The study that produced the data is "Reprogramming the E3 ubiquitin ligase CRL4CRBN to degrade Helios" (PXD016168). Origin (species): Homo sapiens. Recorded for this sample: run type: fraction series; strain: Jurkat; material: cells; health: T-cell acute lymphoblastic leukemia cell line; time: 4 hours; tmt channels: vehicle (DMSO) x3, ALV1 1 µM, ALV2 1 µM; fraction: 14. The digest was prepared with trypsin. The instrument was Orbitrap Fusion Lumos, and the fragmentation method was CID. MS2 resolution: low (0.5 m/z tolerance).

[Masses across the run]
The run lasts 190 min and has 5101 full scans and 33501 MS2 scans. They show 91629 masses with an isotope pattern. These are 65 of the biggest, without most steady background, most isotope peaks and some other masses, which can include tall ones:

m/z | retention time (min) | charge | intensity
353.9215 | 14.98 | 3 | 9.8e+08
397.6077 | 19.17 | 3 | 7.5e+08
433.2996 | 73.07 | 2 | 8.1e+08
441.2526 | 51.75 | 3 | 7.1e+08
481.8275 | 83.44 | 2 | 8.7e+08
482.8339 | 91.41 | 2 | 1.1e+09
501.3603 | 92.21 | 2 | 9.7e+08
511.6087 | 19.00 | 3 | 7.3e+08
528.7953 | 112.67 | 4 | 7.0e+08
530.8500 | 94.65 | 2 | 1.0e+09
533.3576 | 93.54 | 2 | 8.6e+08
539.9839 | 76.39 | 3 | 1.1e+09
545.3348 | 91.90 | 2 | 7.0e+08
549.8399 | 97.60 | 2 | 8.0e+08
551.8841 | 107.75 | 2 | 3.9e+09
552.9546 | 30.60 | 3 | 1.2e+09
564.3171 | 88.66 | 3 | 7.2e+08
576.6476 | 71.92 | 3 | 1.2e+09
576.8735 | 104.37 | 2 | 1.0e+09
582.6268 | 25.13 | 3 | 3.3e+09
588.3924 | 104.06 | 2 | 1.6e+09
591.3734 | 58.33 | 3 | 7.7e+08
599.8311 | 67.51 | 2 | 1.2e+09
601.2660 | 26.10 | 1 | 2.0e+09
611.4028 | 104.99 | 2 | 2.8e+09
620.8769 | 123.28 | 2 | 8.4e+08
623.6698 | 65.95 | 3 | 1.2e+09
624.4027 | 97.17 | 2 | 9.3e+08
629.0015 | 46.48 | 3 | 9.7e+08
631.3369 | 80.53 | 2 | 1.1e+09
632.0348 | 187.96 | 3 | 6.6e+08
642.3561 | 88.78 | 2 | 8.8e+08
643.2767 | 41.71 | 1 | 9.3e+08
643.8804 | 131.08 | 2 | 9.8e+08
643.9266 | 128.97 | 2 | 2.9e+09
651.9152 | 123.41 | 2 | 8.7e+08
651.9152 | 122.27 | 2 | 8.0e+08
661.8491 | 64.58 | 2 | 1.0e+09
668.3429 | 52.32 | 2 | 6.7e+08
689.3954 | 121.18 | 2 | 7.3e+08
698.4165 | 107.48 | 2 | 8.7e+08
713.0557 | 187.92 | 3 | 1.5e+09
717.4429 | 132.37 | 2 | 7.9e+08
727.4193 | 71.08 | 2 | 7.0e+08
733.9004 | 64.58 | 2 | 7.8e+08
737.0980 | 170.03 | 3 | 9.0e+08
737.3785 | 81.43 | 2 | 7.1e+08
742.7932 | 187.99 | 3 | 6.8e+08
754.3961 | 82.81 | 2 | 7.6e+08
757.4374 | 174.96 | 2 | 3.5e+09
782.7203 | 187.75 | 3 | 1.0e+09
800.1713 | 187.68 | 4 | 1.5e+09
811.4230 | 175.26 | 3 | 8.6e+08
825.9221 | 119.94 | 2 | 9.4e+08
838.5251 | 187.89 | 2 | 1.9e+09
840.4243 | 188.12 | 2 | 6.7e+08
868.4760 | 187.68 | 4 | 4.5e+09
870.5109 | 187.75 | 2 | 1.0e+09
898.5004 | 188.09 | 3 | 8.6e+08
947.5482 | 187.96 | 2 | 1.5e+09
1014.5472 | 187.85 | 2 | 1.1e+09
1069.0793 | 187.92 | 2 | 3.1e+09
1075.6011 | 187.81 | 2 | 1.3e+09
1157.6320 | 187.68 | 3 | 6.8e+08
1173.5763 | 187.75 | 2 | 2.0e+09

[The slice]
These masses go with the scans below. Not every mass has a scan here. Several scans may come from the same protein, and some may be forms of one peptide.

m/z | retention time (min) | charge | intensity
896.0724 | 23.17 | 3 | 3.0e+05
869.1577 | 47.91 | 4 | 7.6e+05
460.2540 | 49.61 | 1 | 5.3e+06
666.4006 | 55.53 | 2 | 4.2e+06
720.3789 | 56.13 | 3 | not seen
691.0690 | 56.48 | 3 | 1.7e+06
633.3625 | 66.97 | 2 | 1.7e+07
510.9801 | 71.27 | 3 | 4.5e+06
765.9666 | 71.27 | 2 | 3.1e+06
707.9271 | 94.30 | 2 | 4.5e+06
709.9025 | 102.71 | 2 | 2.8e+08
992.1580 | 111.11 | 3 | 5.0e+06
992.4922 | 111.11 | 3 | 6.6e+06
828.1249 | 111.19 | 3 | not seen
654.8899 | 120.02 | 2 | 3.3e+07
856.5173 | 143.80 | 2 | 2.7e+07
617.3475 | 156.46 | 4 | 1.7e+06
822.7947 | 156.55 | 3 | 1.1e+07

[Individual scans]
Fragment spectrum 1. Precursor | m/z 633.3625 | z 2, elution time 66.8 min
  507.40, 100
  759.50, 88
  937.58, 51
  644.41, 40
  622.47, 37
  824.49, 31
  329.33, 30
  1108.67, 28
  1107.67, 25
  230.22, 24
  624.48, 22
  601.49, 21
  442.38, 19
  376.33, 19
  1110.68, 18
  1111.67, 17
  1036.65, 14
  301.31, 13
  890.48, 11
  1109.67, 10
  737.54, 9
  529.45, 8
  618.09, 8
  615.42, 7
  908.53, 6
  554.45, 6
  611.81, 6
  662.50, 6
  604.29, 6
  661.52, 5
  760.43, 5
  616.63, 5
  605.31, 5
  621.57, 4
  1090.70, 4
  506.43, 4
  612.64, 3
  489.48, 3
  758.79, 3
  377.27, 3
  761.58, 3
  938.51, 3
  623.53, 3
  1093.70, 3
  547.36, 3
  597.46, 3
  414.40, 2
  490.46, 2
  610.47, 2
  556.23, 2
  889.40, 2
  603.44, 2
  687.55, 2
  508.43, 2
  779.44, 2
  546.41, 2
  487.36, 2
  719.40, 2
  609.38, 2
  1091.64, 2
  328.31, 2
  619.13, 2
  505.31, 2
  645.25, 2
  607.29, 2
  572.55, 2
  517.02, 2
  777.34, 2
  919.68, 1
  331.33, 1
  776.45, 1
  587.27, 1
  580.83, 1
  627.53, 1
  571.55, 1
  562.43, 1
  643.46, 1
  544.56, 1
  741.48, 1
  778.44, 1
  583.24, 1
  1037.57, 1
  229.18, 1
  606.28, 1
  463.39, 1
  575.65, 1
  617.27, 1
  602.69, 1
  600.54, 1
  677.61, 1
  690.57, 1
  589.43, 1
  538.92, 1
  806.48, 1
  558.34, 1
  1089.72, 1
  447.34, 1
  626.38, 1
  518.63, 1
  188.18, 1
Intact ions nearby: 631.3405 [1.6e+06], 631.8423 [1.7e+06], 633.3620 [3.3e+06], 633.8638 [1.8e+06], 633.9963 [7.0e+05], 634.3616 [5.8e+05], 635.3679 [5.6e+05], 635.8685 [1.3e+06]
Interpreted peaks:
* 376.33 = y1 +K(+229.16)
* 507.40 = y2 +M
* 622.47 = y3 +D
* 737.54 = y4 +D
* 824.49 = y5 +S
* 937.58 = y6 +L
* 329.33 = b1 +(+229.16)-V
* 442.38 = b2 +L
* 529.45 = b3 +S
* 644.41 = b4 +D
* 759.50 = b5 +D
* 890.48 = b6 +M
* 489.48 = y2-H2O
* 301.31 = a1
* 414.40 = a2
* 624.48 = precursor-H2O++
* 377.27 = y1 isotope
* 508.43 = y2 isotope
* 623.53 = y3 isotope
* 645.25 = b4 isotope
* 760.43 = b5 isotope
* 938.51 = y6 isotope
Assignment: (+229.16)-VLSDDMK(+229.16)
Probability correct: 0.99
From: Interleukin-32 (IL32, P24001)

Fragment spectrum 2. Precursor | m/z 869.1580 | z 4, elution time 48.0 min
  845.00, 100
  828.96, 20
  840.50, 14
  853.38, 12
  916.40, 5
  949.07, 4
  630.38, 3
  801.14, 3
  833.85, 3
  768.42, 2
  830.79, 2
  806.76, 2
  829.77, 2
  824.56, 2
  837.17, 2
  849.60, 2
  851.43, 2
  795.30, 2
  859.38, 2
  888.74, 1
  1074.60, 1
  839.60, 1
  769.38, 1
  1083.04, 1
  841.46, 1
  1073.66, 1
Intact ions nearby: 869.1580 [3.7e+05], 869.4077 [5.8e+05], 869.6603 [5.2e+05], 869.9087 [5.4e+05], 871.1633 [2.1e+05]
Interpreted peaks:
* 801.14 = y12++
* 949.07 = y22+++
* 630.38 = b3 +(+229.16)-RED
* 830.79 = b12-H3PO4++
* 845.00 = precursor-H3PO4++++
Assignment: (+229.16)-REDS(+79.97)MEDRGEEDDSLAIK(+229.16)PPQQM(+15.99)SR
Probability correct: 0.35
Runners-up: (+229.16)-REDSMEDRGEEDDS(+79.97)LAIK(+229.16)PPQQM(+15.99)SR (0.25); (+229.16)-REDSMEDRGEEDDSLAIK(+229.16)PPQQM(+15.99)S(+79.97)R (0.10); something else (0.30)
From: Cyclin-dependent kinase 11A (CDK11A, Q9UQ88) (or a close relative), if the peptide is right

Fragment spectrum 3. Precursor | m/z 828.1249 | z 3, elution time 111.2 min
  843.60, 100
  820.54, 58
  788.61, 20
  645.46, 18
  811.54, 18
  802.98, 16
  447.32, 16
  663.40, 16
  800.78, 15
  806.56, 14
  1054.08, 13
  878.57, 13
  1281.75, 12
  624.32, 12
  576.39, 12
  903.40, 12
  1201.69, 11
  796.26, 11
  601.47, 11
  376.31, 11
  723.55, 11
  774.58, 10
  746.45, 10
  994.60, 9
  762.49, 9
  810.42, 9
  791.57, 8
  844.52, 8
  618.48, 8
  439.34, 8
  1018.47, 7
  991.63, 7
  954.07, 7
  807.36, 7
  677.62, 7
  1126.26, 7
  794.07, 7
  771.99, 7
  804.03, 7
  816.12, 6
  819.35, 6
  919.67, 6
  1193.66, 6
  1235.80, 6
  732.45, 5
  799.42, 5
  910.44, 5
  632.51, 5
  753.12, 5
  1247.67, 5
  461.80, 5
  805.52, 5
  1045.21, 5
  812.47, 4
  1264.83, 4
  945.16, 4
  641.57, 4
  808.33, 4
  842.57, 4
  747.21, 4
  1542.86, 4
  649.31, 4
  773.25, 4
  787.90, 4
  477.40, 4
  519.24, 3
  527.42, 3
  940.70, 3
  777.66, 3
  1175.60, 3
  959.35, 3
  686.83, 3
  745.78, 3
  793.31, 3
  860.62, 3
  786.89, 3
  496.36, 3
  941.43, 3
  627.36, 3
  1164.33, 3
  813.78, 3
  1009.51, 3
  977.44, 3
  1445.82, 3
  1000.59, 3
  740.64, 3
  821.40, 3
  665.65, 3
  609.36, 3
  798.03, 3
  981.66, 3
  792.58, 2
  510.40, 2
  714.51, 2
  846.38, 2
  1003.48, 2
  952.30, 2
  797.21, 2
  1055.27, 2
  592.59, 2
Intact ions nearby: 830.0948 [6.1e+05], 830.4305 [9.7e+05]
Interpreted peaks:
* 376.31 = y1 +K(+229.16)
* 447.32 = y2 +A
* 576.39 = y3 +E
* 663.40 = y4 +S
* 791.57 = y5 +Q
* 878.57 = y6 +S
* 991.63 = y7 +L
* 1201.69 = y9 +PI
* 601.47 = y9++
* 1445.82 = y11 +PM(+15.99)
* 723.55 = y11++
* 1542.86 = y12 +P
* 771.99 = y12++
* 820.54 = y13++ +P
* 919.67 = y15++ +PT
* 645.46 = b4
* 843.60 = b6 +PT
* 940.70 = b7 +P
* 1281.75 = b10 +PPM(+15.99)
* 746.45 = b12++ +PI
* 802.98 = b13++ +L
* 954.07 = b16++ +SQS
* 1054.08 = b18++ +EA
* 811.54 = y13-H2O++
* 627.36 = b4-H2O
* 792.58 = y5 isotope
* 844.52 = b6 isotope
Assignment: (+229.16)-SLSQPTPPPM(+15.99)PILSQSEAK(+229.16)
Probability correct: 0.99
From: Microtubule-actin cross-linking factor 1, isoforms 1/2/3/4/5 (MACF1, Q9UPN3)

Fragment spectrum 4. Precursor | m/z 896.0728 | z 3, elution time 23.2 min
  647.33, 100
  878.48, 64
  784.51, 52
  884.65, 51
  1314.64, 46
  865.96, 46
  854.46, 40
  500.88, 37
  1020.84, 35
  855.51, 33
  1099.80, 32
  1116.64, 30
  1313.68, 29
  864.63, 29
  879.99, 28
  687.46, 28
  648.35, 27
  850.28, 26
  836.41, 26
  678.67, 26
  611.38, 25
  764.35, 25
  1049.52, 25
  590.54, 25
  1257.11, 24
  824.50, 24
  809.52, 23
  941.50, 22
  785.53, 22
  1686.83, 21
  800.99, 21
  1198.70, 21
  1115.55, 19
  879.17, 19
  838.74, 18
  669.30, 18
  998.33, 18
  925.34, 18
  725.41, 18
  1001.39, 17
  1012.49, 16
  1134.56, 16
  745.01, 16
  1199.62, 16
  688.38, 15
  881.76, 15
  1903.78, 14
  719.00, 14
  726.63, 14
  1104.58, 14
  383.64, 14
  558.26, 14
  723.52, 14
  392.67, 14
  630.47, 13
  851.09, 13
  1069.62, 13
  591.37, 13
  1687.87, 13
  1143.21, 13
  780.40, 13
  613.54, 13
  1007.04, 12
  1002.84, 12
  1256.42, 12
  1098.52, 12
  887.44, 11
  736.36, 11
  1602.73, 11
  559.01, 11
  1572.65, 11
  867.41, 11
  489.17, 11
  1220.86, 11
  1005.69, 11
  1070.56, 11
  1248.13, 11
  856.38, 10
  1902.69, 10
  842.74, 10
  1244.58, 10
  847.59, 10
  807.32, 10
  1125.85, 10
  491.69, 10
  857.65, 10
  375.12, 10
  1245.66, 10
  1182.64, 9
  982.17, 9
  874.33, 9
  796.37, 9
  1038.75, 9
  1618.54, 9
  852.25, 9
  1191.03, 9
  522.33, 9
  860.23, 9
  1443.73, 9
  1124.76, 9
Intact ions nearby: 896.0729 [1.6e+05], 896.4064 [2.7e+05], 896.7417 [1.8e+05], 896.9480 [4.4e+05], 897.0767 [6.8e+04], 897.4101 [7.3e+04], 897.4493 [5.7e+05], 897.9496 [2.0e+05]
Interpreted peaks:
* 489.17 = y4
* 647.33 = y6 +GT
* 784.51 = y7 +H
* 500.88 = y9++ +SE
* 1115.55 = y10 +D
* 558.26 = y10++
* 1244.58 = y11 +E
* 687.46 = y12++ +E
* 745.01 = y13++ +D
* 809.52 = y14++ +E
* 1038.75 = y18++
* 611.38 = b4
* 725.41 = b5 +N
* 854.46 = b6 +E
* 941.50 = b7 +S
* 1069.62 = b8 +Q
* 1198.70 = b9 +E
* 1313.68 = b10 +D
* 1686.83 = b13 +EED
* 887.44 = b14++ +S
* 1020.84 = b16++ +EH
* 1099.80 = b18++ +GT
* 1143.21 = b19++ +S
* 1098.52 = y10-NH3
* 878.48 = b14-H2O++
* 648.35 = y6 isotope
* 785.53 = y7 isotope
* 1070.56 = b8 isotope
* 1245.66 = y11 isotope
* 1687.87 = b13 isotope
Assignment: (+229.16)-NGPLNESQEDEEDSEHGTSLNR
Probability correct: 0.99
From: Serine/threonine-protein kinase TAO3 (TAOK3, Q9H2K8)

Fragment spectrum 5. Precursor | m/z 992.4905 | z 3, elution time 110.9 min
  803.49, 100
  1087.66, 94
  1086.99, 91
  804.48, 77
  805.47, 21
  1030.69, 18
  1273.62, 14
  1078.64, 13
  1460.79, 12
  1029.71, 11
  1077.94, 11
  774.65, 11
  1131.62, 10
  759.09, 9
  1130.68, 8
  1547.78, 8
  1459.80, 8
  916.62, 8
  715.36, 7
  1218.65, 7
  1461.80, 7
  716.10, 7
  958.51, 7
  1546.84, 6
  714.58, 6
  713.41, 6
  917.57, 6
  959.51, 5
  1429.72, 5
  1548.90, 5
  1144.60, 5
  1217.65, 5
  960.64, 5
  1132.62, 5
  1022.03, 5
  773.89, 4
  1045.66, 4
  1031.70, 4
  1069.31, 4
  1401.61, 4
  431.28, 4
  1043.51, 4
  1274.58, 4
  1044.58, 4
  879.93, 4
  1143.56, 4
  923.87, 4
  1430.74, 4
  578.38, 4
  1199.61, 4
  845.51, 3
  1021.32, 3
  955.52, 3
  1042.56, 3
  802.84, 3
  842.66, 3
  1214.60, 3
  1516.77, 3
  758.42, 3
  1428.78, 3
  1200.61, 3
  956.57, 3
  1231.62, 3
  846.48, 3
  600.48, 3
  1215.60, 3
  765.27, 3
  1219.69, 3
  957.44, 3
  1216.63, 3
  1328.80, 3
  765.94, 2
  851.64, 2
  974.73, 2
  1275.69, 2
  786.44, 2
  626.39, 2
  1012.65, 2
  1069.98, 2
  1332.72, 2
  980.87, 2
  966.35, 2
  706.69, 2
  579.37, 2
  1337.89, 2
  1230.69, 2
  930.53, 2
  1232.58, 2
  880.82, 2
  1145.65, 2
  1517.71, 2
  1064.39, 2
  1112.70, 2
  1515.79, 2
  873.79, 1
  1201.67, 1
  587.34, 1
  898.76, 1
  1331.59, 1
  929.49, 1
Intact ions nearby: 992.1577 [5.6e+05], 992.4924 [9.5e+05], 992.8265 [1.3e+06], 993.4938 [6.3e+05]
Interpreted peaks:
* 431.28 = y3 +QQR
* 578.38 = y4 +F
* 803.49 = y6 +PQ
* 916.62 = y7 +I
* 1045.66 = y8 +Q(+0.98)
* 1231.62 = y10 +GE
* 1429.72 = y12 +PT
* 1516.77 = y13 +S
* 759.09 = y13++
* 851.64 = y15++ +GQ
* 845.51 = b5
* 958.51 = b6 +L
* 1029.71 = b7 +A
* 1130.68 = b8 +T
* 1217.65 = b9 +S
* 1459.80 = b12 +GGQ
* 1546.84 = b13 +S
* 1030.69 = b18++
* 1086.99 = b19++ +I
* 786.44 = y6-NH3
* 579.37 = y4 isotope
* 917.57 = y7 isotope
* 1232.58 = y10 isotope
* 1430.74 = y12 isotope
* 1517.71 = y13 isotope
Assignment: (+229.16)-EVEEELATSGGQSPTGEQ(+0.98)IPQFQQR
Probability correct: 0.75
Runners-up: (+229.16)-EVEEELATSGGQ(+0.98)SPTGEQIPQFQQR (0.05); something else (0.20)
From: Microtubule-actin cross-linking factor 1, isoforms 1/2/3/4/5 (MACF1, Q9UPN3)

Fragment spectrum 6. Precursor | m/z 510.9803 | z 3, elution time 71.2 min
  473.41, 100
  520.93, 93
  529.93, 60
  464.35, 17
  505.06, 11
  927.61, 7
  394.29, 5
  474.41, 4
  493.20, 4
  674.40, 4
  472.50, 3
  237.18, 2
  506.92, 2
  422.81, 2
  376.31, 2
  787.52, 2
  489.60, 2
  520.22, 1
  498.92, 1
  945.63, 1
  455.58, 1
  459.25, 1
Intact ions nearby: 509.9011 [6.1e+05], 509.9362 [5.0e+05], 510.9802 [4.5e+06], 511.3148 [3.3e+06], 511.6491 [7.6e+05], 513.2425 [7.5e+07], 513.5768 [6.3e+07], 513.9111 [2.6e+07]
Interpreted peaks:
* 376.31 = y1 +K(+229.16)
* 473.41 = y2 +P
* 237.18 = y2++
* 674.40 = b5
* 787.52 = b6 +L
* 394.29 = b6++
* 945.63 = b8 +GT
* 529.93 = b9++ +I
* 927.61 = b8-H2O
* 464.35 = b8-H2O++
* 520.93 = b9-H2O++
* 505.06 = precursor-H2O+++
* 474.41 = y2 isotope
Assignment: (+229.16)-ASSQALGTIPK(+229.16)
Probability correct: 0.99
From: Microspherule protein 1 (MCRS1, Q96EZ8)

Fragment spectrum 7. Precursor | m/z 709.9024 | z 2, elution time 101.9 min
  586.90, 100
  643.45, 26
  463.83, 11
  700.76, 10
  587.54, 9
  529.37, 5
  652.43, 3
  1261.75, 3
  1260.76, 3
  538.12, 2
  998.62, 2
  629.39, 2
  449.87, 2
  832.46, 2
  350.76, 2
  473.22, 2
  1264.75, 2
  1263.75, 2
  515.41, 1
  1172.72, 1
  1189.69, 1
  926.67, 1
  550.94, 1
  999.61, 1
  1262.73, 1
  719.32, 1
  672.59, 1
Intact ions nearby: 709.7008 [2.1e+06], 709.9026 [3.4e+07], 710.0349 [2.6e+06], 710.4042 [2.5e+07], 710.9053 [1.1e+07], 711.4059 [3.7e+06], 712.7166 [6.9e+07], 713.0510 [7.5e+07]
Interpreted peaks: no assignments
Assignment: no reliable match

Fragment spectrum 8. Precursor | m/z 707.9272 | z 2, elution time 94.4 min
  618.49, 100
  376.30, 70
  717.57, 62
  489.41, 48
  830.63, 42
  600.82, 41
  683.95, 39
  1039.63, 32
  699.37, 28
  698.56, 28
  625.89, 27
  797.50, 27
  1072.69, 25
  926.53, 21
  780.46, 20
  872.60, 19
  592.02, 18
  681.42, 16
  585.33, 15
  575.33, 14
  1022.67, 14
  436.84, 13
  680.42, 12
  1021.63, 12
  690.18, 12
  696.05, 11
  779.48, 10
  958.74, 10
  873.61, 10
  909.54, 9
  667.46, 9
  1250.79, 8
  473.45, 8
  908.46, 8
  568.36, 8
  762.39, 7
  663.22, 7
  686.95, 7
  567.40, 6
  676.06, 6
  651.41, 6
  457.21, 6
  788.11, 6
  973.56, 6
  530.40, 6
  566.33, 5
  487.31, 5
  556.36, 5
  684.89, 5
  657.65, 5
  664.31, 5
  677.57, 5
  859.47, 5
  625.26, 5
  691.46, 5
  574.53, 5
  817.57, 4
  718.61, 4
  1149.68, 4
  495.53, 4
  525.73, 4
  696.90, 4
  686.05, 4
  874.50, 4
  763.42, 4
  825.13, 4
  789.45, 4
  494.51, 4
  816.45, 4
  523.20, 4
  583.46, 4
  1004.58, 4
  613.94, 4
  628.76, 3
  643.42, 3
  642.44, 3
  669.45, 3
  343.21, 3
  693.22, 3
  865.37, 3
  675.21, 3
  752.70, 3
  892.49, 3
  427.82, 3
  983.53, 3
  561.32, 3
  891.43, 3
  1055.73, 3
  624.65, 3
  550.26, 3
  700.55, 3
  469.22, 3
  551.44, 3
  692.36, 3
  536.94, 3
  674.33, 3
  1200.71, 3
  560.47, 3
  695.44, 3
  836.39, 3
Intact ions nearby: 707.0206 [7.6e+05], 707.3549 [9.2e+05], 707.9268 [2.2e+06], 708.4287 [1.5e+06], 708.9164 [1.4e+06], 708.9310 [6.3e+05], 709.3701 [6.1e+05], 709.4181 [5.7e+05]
Interpreted peaks:
* 376.30 = y1 +K(+229.16)
* 489.41 = y2 +L
* 618.49 = y3 +E
* 717.57 = y4 +V
* 830.63 = y5 +L
* 958.74 = y6 +Q
* 1072.69 = y7 +N
* 1200.71 = y8 +Q
* 600.82 = y8++
* 343.21 = b3 +TLQ
* 457.21 = b4 +N
* 585.33 = b5 +Q
* 698.56 = b6 +L
* 797.50 = b7 +V
* 926.53 = b8 +E
* 1039.63 = b9 +L
* 592.02 = y8-H2O++
* 567.40 = b5-H2O
* 568.36 = b5-NH3
* 680.42 = b6-H2O
* 681.42 = b6-NH3
* 779.48 = b7-H2O
* 780.46 = b7-NH3
* 908.46 = b8-H2O
* 909.54 = b8-NH3
* 1021.63 = b9-H2O
* 1022.67 = b9-NH3
* 718.61 = y4 isotope
Assignment: TLQNQLVELK(+229.16)
Probability correct: 0.99
From: Microtubule-actin cross-linking factor 1, isoforms 1/2/3/4/5 (MACF1, Q9UPN3)

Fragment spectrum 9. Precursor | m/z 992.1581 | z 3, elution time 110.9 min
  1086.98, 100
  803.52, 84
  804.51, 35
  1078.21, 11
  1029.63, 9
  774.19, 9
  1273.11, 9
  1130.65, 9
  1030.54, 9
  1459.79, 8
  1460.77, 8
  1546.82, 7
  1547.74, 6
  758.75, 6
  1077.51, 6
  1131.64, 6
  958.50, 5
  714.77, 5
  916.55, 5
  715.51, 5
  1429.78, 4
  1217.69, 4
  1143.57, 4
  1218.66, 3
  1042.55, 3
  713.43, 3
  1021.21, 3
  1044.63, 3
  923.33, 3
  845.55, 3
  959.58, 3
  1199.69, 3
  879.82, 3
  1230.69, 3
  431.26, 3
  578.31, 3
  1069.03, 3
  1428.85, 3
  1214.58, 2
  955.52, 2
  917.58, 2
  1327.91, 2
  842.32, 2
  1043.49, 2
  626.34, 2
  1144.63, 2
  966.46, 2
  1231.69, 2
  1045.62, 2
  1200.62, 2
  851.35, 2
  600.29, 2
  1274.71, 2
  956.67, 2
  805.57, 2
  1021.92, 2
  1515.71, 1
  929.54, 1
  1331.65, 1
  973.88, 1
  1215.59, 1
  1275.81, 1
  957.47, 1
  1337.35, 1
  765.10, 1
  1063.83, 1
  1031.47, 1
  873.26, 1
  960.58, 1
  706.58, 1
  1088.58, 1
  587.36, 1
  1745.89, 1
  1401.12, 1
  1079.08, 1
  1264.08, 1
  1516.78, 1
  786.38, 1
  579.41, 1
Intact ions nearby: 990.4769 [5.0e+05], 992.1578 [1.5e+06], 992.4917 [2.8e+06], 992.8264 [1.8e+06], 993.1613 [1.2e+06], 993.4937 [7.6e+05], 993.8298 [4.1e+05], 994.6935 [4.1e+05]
Interpreted peaks:
* 431.26 = y3 +QQR
* 578.31 = y4 +F
* 803.52 = y6 +PQ
* 916.55 = y7 +I
* 1044.63 = y8 +Q
* 1230.69 = y10 +GE
* 1428.85 = y12 +PT
* 758.75 = y13++ +S
* 845.55 = b5
* 958.50 = b6 +L
* 1029.63 = b7 +A
* 1130.65 = b8 +T
* 1217.69 = b9 +S
* 1459.79 = b12 +GGQ
* 1546.82 = b13 +S
* 774.19 = b13++
* 1086.98 = b19++
* 1273.11 = b22++ +PQF
* 1021.21 = b18-H2O++
* 1077.51 = b19-H2O++
* 579.41 = y4 isotope
* 804.51 = y6 isotope
* 917.58 = y7 isotope
* 959.58 = b6 isotope
* 1045.62 = y8 isotope
* 1131.64 = b8 isotope
* 1218.66 = b9 isotope
* 1231.69 = y10 isotope
* 1460.77 = b12 isotope
* 1547.74 = b13 isotope
Assignment: (+229.16)-EVEEELATSGGQSPTGEQIPQFQQR
Probability correct: 0.99
From: Microtubule-actin cross-linking factor 1, isoforms 1/2/3/4/5 (MACF1, Q9UPN3)

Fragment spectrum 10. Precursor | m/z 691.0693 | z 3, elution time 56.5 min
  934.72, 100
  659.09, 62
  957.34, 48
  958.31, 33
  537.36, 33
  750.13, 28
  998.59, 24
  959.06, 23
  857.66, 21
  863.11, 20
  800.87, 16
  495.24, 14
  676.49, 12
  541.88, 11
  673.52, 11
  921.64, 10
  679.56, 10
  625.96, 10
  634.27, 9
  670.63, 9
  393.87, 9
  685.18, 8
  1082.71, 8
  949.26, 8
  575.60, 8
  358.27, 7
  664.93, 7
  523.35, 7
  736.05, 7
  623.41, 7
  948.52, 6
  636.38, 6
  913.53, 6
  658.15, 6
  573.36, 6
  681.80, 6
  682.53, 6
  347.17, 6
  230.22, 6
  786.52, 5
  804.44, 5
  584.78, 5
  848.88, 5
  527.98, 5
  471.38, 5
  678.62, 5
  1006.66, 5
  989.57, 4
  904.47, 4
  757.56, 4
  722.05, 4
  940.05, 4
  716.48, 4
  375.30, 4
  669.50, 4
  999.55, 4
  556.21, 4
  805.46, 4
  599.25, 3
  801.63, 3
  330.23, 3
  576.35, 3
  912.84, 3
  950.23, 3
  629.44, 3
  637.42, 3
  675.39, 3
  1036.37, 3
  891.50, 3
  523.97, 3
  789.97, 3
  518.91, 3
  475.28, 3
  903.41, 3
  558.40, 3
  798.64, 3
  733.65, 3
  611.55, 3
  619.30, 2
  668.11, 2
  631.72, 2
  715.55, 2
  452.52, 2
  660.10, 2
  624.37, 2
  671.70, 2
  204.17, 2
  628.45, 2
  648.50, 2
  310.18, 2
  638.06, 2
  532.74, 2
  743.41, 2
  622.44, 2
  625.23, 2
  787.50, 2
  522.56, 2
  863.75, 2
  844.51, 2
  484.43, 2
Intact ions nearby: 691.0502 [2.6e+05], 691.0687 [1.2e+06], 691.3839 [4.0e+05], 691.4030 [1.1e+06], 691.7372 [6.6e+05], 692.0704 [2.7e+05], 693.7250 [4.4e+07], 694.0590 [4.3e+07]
Interpreted peaks:
* 347.17 = y3 +TAR
* 573.36 = y5 +PE
* 743.41 = y7 +GL
* 998.59 = y10 +PTG
* 800.87 = y14++
* 857.66 = y15++ +L
* 358.27 = b1 +(+229.16)-Q
* 471.38 = b2 +L
* 558.40 = b3 +S
* 629.44 = b4 +A
* 716.48 = b5 +S
* 537.36 = b6++ +K(+229.16)
* 750.13 = b11++
* 863.11 = b13++ +PE
* 949.26 = b15++ +TA
* 999.55 = y10 isotope
Assignment: (+229.16)-QLSASK(+229.16)PTGGLPETAR
Probability correct: 0.99
From: Microtubule-actin cross-linking factor 1, isoforms 1/2/3/4/5 (MACF1, Q9UPN3)

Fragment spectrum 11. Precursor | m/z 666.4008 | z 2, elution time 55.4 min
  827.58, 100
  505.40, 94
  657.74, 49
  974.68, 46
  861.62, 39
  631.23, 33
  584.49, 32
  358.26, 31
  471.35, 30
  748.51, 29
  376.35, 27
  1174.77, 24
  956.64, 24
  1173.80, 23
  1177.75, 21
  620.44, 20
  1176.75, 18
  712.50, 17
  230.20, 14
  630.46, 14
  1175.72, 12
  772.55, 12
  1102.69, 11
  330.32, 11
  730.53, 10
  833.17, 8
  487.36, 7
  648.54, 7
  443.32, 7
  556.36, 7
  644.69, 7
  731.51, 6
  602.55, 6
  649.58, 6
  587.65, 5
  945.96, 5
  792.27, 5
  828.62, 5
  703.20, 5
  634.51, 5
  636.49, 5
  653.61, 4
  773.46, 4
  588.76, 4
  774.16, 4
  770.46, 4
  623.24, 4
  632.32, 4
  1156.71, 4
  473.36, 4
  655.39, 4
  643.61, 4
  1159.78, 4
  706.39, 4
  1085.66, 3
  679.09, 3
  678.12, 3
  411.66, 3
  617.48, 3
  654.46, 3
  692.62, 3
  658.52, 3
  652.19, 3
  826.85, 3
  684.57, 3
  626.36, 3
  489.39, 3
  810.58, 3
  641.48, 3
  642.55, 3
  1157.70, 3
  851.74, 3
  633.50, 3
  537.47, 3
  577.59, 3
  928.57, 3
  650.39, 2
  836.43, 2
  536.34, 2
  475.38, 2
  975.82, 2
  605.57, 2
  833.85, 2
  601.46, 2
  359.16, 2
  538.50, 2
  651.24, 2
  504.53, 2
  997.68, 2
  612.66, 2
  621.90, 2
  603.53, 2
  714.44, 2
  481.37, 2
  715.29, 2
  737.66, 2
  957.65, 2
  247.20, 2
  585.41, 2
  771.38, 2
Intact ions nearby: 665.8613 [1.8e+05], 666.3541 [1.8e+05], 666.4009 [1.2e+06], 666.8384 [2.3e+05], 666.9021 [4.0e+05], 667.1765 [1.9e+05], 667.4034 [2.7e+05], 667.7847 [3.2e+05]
Interpreted peaks:
* 376.35 = y1 +K(+229.16)
* 505.40 = y2 +E
* 620.44 = y3 +D
* 748.51 = y4 +Q
* 861.62 = y5 +L
* 974.68 = y6 +L
* 358.26 = b1 +(+229.16)-Q
* 471.35 = b2 +L
* 584.49 = b3 +L
* 712.50 = b4 +Q
* 827.58 = b5 +D
* 956.64 = b6 +E
* 487.36 = y2-H2O
* 730.53 = y4-H2O
* 810.58 = b5-NH3
* 330.32 = a1
* 443.32 = a2
* 684.57 = a4
* 657.74 = precursor-H2O++
* 359.16 = b1 isotope
* 585.41 = b3 isotope
* 828.62 = b5 isotope
* 975.82 = y6 isotope
Assignment: (+229.16)-QLLQDEK(+229.16)
Probability correct: 0.99
From: Tax1-binding protein 1 (TAX1BP1, Q86VP1)

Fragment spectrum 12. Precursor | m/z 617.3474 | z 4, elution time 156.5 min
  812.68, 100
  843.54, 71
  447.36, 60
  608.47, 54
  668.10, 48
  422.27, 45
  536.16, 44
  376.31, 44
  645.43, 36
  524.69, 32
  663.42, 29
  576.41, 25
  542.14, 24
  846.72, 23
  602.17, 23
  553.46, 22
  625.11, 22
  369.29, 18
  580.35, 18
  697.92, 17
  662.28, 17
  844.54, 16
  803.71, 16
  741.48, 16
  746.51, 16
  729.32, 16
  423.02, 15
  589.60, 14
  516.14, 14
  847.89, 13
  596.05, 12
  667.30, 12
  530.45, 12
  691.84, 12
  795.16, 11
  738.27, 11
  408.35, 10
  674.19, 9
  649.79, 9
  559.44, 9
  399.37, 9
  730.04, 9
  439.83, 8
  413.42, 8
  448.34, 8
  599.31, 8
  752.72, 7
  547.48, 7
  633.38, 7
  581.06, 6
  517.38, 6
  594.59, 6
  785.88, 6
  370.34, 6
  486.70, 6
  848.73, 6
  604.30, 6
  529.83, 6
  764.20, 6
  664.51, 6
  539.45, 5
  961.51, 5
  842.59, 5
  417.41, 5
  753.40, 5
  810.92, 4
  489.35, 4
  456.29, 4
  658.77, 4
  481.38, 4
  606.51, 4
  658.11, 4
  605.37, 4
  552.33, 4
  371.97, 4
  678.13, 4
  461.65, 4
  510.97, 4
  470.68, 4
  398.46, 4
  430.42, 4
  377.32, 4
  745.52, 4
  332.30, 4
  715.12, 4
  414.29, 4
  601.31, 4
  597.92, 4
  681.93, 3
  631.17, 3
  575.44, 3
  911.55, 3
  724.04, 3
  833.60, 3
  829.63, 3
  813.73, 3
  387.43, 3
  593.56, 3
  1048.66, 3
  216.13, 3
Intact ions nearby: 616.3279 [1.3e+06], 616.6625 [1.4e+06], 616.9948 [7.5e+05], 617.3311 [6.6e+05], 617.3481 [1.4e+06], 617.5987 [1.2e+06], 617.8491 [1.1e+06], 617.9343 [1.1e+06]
Against scan 3, this peptide measures about 15.99 Da lighter. Shared peaks include that scan's b4, b6, y1, y2, y3 and y4. Moved by the same mass, divided by the ion's charge: that scan's b13++ to 795.16, y13++ to 812.68, y15++ to 911.55.
Interpreted peaks:
* 376.31 = y1 +K(+229.16)
* 447.36 = y2 +A
* 576.41 = y3 +E
* 663.42 = y4 +S
* 439.83 = y6++ +SQ
* 667.30 = y10++
* 812.68 = y13++ +PPP
* 911.55 = y15++ +PT
* 645.43 = b4
* 843.54 = b6 +PT
* 422.27 = b6++
* 681.93 = b11++
* 795.16 = b13++ +IL
* 489.35 = a3
* 377.32 = y1 isotope
* 448.34 = y2 isotope
* 664.51 = y4 isotope
* 844.54 = b6 isotope
Assignment: (+229.16)-SLSQPTPPPMPILSQSEAK(+229.16)
Probability correct: 0.99
From: Microtubule-actin cross-linking factor 1, isoforms 1/2/3/4/5 (MACF1, Q9UPN3)

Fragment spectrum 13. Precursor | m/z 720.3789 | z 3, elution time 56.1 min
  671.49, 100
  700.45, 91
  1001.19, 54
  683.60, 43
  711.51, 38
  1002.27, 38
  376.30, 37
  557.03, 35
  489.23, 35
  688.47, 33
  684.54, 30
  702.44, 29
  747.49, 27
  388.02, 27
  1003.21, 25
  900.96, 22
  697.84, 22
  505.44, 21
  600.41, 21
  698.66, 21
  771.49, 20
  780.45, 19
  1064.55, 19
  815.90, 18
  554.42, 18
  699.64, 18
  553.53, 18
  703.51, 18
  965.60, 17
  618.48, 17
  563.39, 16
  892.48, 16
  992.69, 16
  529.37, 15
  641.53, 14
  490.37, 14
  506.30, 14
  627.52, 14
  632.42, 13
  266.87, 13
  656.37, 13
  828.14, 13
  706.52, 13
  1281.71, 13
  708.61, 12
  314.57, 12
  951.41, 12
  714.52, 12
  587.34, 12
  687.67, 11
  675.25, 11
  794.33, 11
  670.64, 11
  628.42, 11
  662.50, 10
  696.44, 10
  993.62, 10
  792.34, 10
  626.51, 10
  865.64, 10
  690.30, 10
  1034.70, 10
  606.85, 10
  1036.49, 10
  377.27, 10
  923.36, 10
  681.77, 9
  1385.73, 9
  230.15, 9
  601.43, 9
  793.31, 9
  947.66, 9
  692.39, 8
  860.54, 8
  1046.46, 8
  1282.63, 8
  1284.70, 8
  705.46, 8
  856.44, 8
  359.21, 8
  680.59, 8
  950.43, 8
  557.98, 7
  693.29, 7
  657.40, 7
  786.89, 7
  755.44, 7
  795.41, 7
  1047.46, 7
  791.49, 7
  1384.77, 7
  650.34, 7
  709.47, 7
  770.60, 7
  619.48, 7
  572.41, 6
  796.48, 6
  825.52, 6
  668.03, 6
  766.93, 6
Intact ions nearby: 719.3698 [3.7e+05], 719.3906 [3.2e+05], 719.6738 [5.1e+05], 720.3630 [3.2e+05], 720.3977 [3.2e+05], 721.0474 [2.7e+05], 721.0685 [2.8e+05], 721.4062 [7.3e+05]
Interpreted peaks:
* 376.30 = y1 +K(+229.16)
* 505.44 = y2 +E
* 618.48 = y3 +L
* 747.49 = y4 +E
* 860.54 = y5 +I
* 947.66 = y6 +S
* 1034.70 = y7 +S
* 632.42 = y9++ +N(+0.98)N
* 668.03 = y10++ +A
* 786.89 = y12++ +TH
* 900.96 = y14++ +VE
* 587.34 = b3 +(+229.16)-EVE
* 688.47 = b4 +T
* 825.52 = b5 +H
* 563.39 = b8++ +AN(+0.98)N
* 606.85 = b9++ +S
* 650.34 = b10++ +S
* 771.49 = b12++ +IE
* 828.14 = b13++ +L
* 600.41 = y3-H2O
* 641.53 = b10-H2O++
* 714.52 = precursor-H2O+++
* 377.27 = y1 isotope
* 601.43 = y3-H2O isotope
* 619.48 = y3 isotope
Assignment: (+229.16)-EVETHAN(+0.98)NSSIELEK(+229.16)
Probability correct: 0.80
Runners-up: (+229.16)-EVETHANN(+0.98)SSIELEK(+229.16) (0.15)
From: Serine/threonine-protein kinase TAO3 (TAOK3, Q9H2K8)

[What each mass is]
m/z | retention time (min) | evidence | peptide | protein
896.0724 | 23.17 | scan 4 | (+229.16)-NGPLNESQEDEEDSEHGTSLNR | TAOK3
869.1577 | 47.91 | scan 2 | (+229.16)-REDS(+79.97)MEDRGEEDDSLAIK(+229.16)PPQQM(+15.99)SR (only a guess) | CDK11A (or a close relative), if the peptide is right
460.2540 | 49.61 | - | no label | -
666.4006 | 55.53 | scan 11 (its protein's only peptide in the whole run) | (+229.16)-QLLQDEK(+229.16) | TAX1BP1 (rests on one peptide)
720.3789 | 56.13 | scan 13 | (+229.16)-EVETHAN(+0.98)NSSIELEK(+229.16) (site uncertain) | TAOK3
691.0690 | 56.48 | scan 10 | (+229.16)-QLSASK(+229.16)PTGGLPETAR | MACF1
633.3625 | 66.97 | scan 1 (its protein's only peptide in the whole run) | (+229.16)-VLSDDMK(+229.16) | IL32 (rests on one peptide)
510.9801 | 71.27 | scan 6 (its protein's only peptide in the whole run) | (+229.16)-ASSQALGTIPK(+229.16) | MCRS1 (rests on one peptide)
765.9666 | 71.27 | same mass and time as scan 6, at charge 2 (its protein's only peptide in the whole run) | (+229.16)-ASSQALGTIPK(+229.16) | MCRS1 (rests on one peptide)
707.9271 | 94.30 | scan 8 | TLQNQLVELK(+229.16) | MACF1
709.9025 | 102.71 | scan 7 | no label | -
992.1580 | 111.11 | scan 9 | (+229.16)-EVEEELATSGGQSPTGEQIPQFQQR | MACF1
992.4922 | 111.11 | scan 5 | (+229.16)-EVEEELATSGGQSPTGEQ(+0.98)IPQFQQR (site uncertain) | MACF1
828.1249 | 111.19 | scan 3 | (+229.16)-SLSQPTPPPM(+15.99)PILSQSEAK(+229.16) | MACF1
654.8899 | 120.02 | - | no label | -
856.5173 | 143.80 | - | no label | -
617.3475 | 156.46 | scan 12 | (+229.16)-SLSQPTPPPMPILSQSEAK(+229.16) | MACF1
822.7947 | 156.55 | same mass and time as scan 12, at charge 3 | (+229.16)-SLSQPTPPPMPILSQSEAK(+229.16) | MACF1

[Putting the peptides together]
- Scans 3, 5, 8, 9, 10 and 12: 4 peptides of Microtubule-actin cross-linking factor 1, isoforms 1/2/3/4/5 (MACF1, Q9UPN3). These scans cover residues 4877-4886, 5580-5604, 6354-6369 and 6967-6985 of its 7388 residues.
- Scans 4 and 13: 2 peptides of Serine/threonine-protein kinase TAO3 (TAOK3, Q9H2K8). These scans cover residues 318-339 and 496-510 of its 898 residues.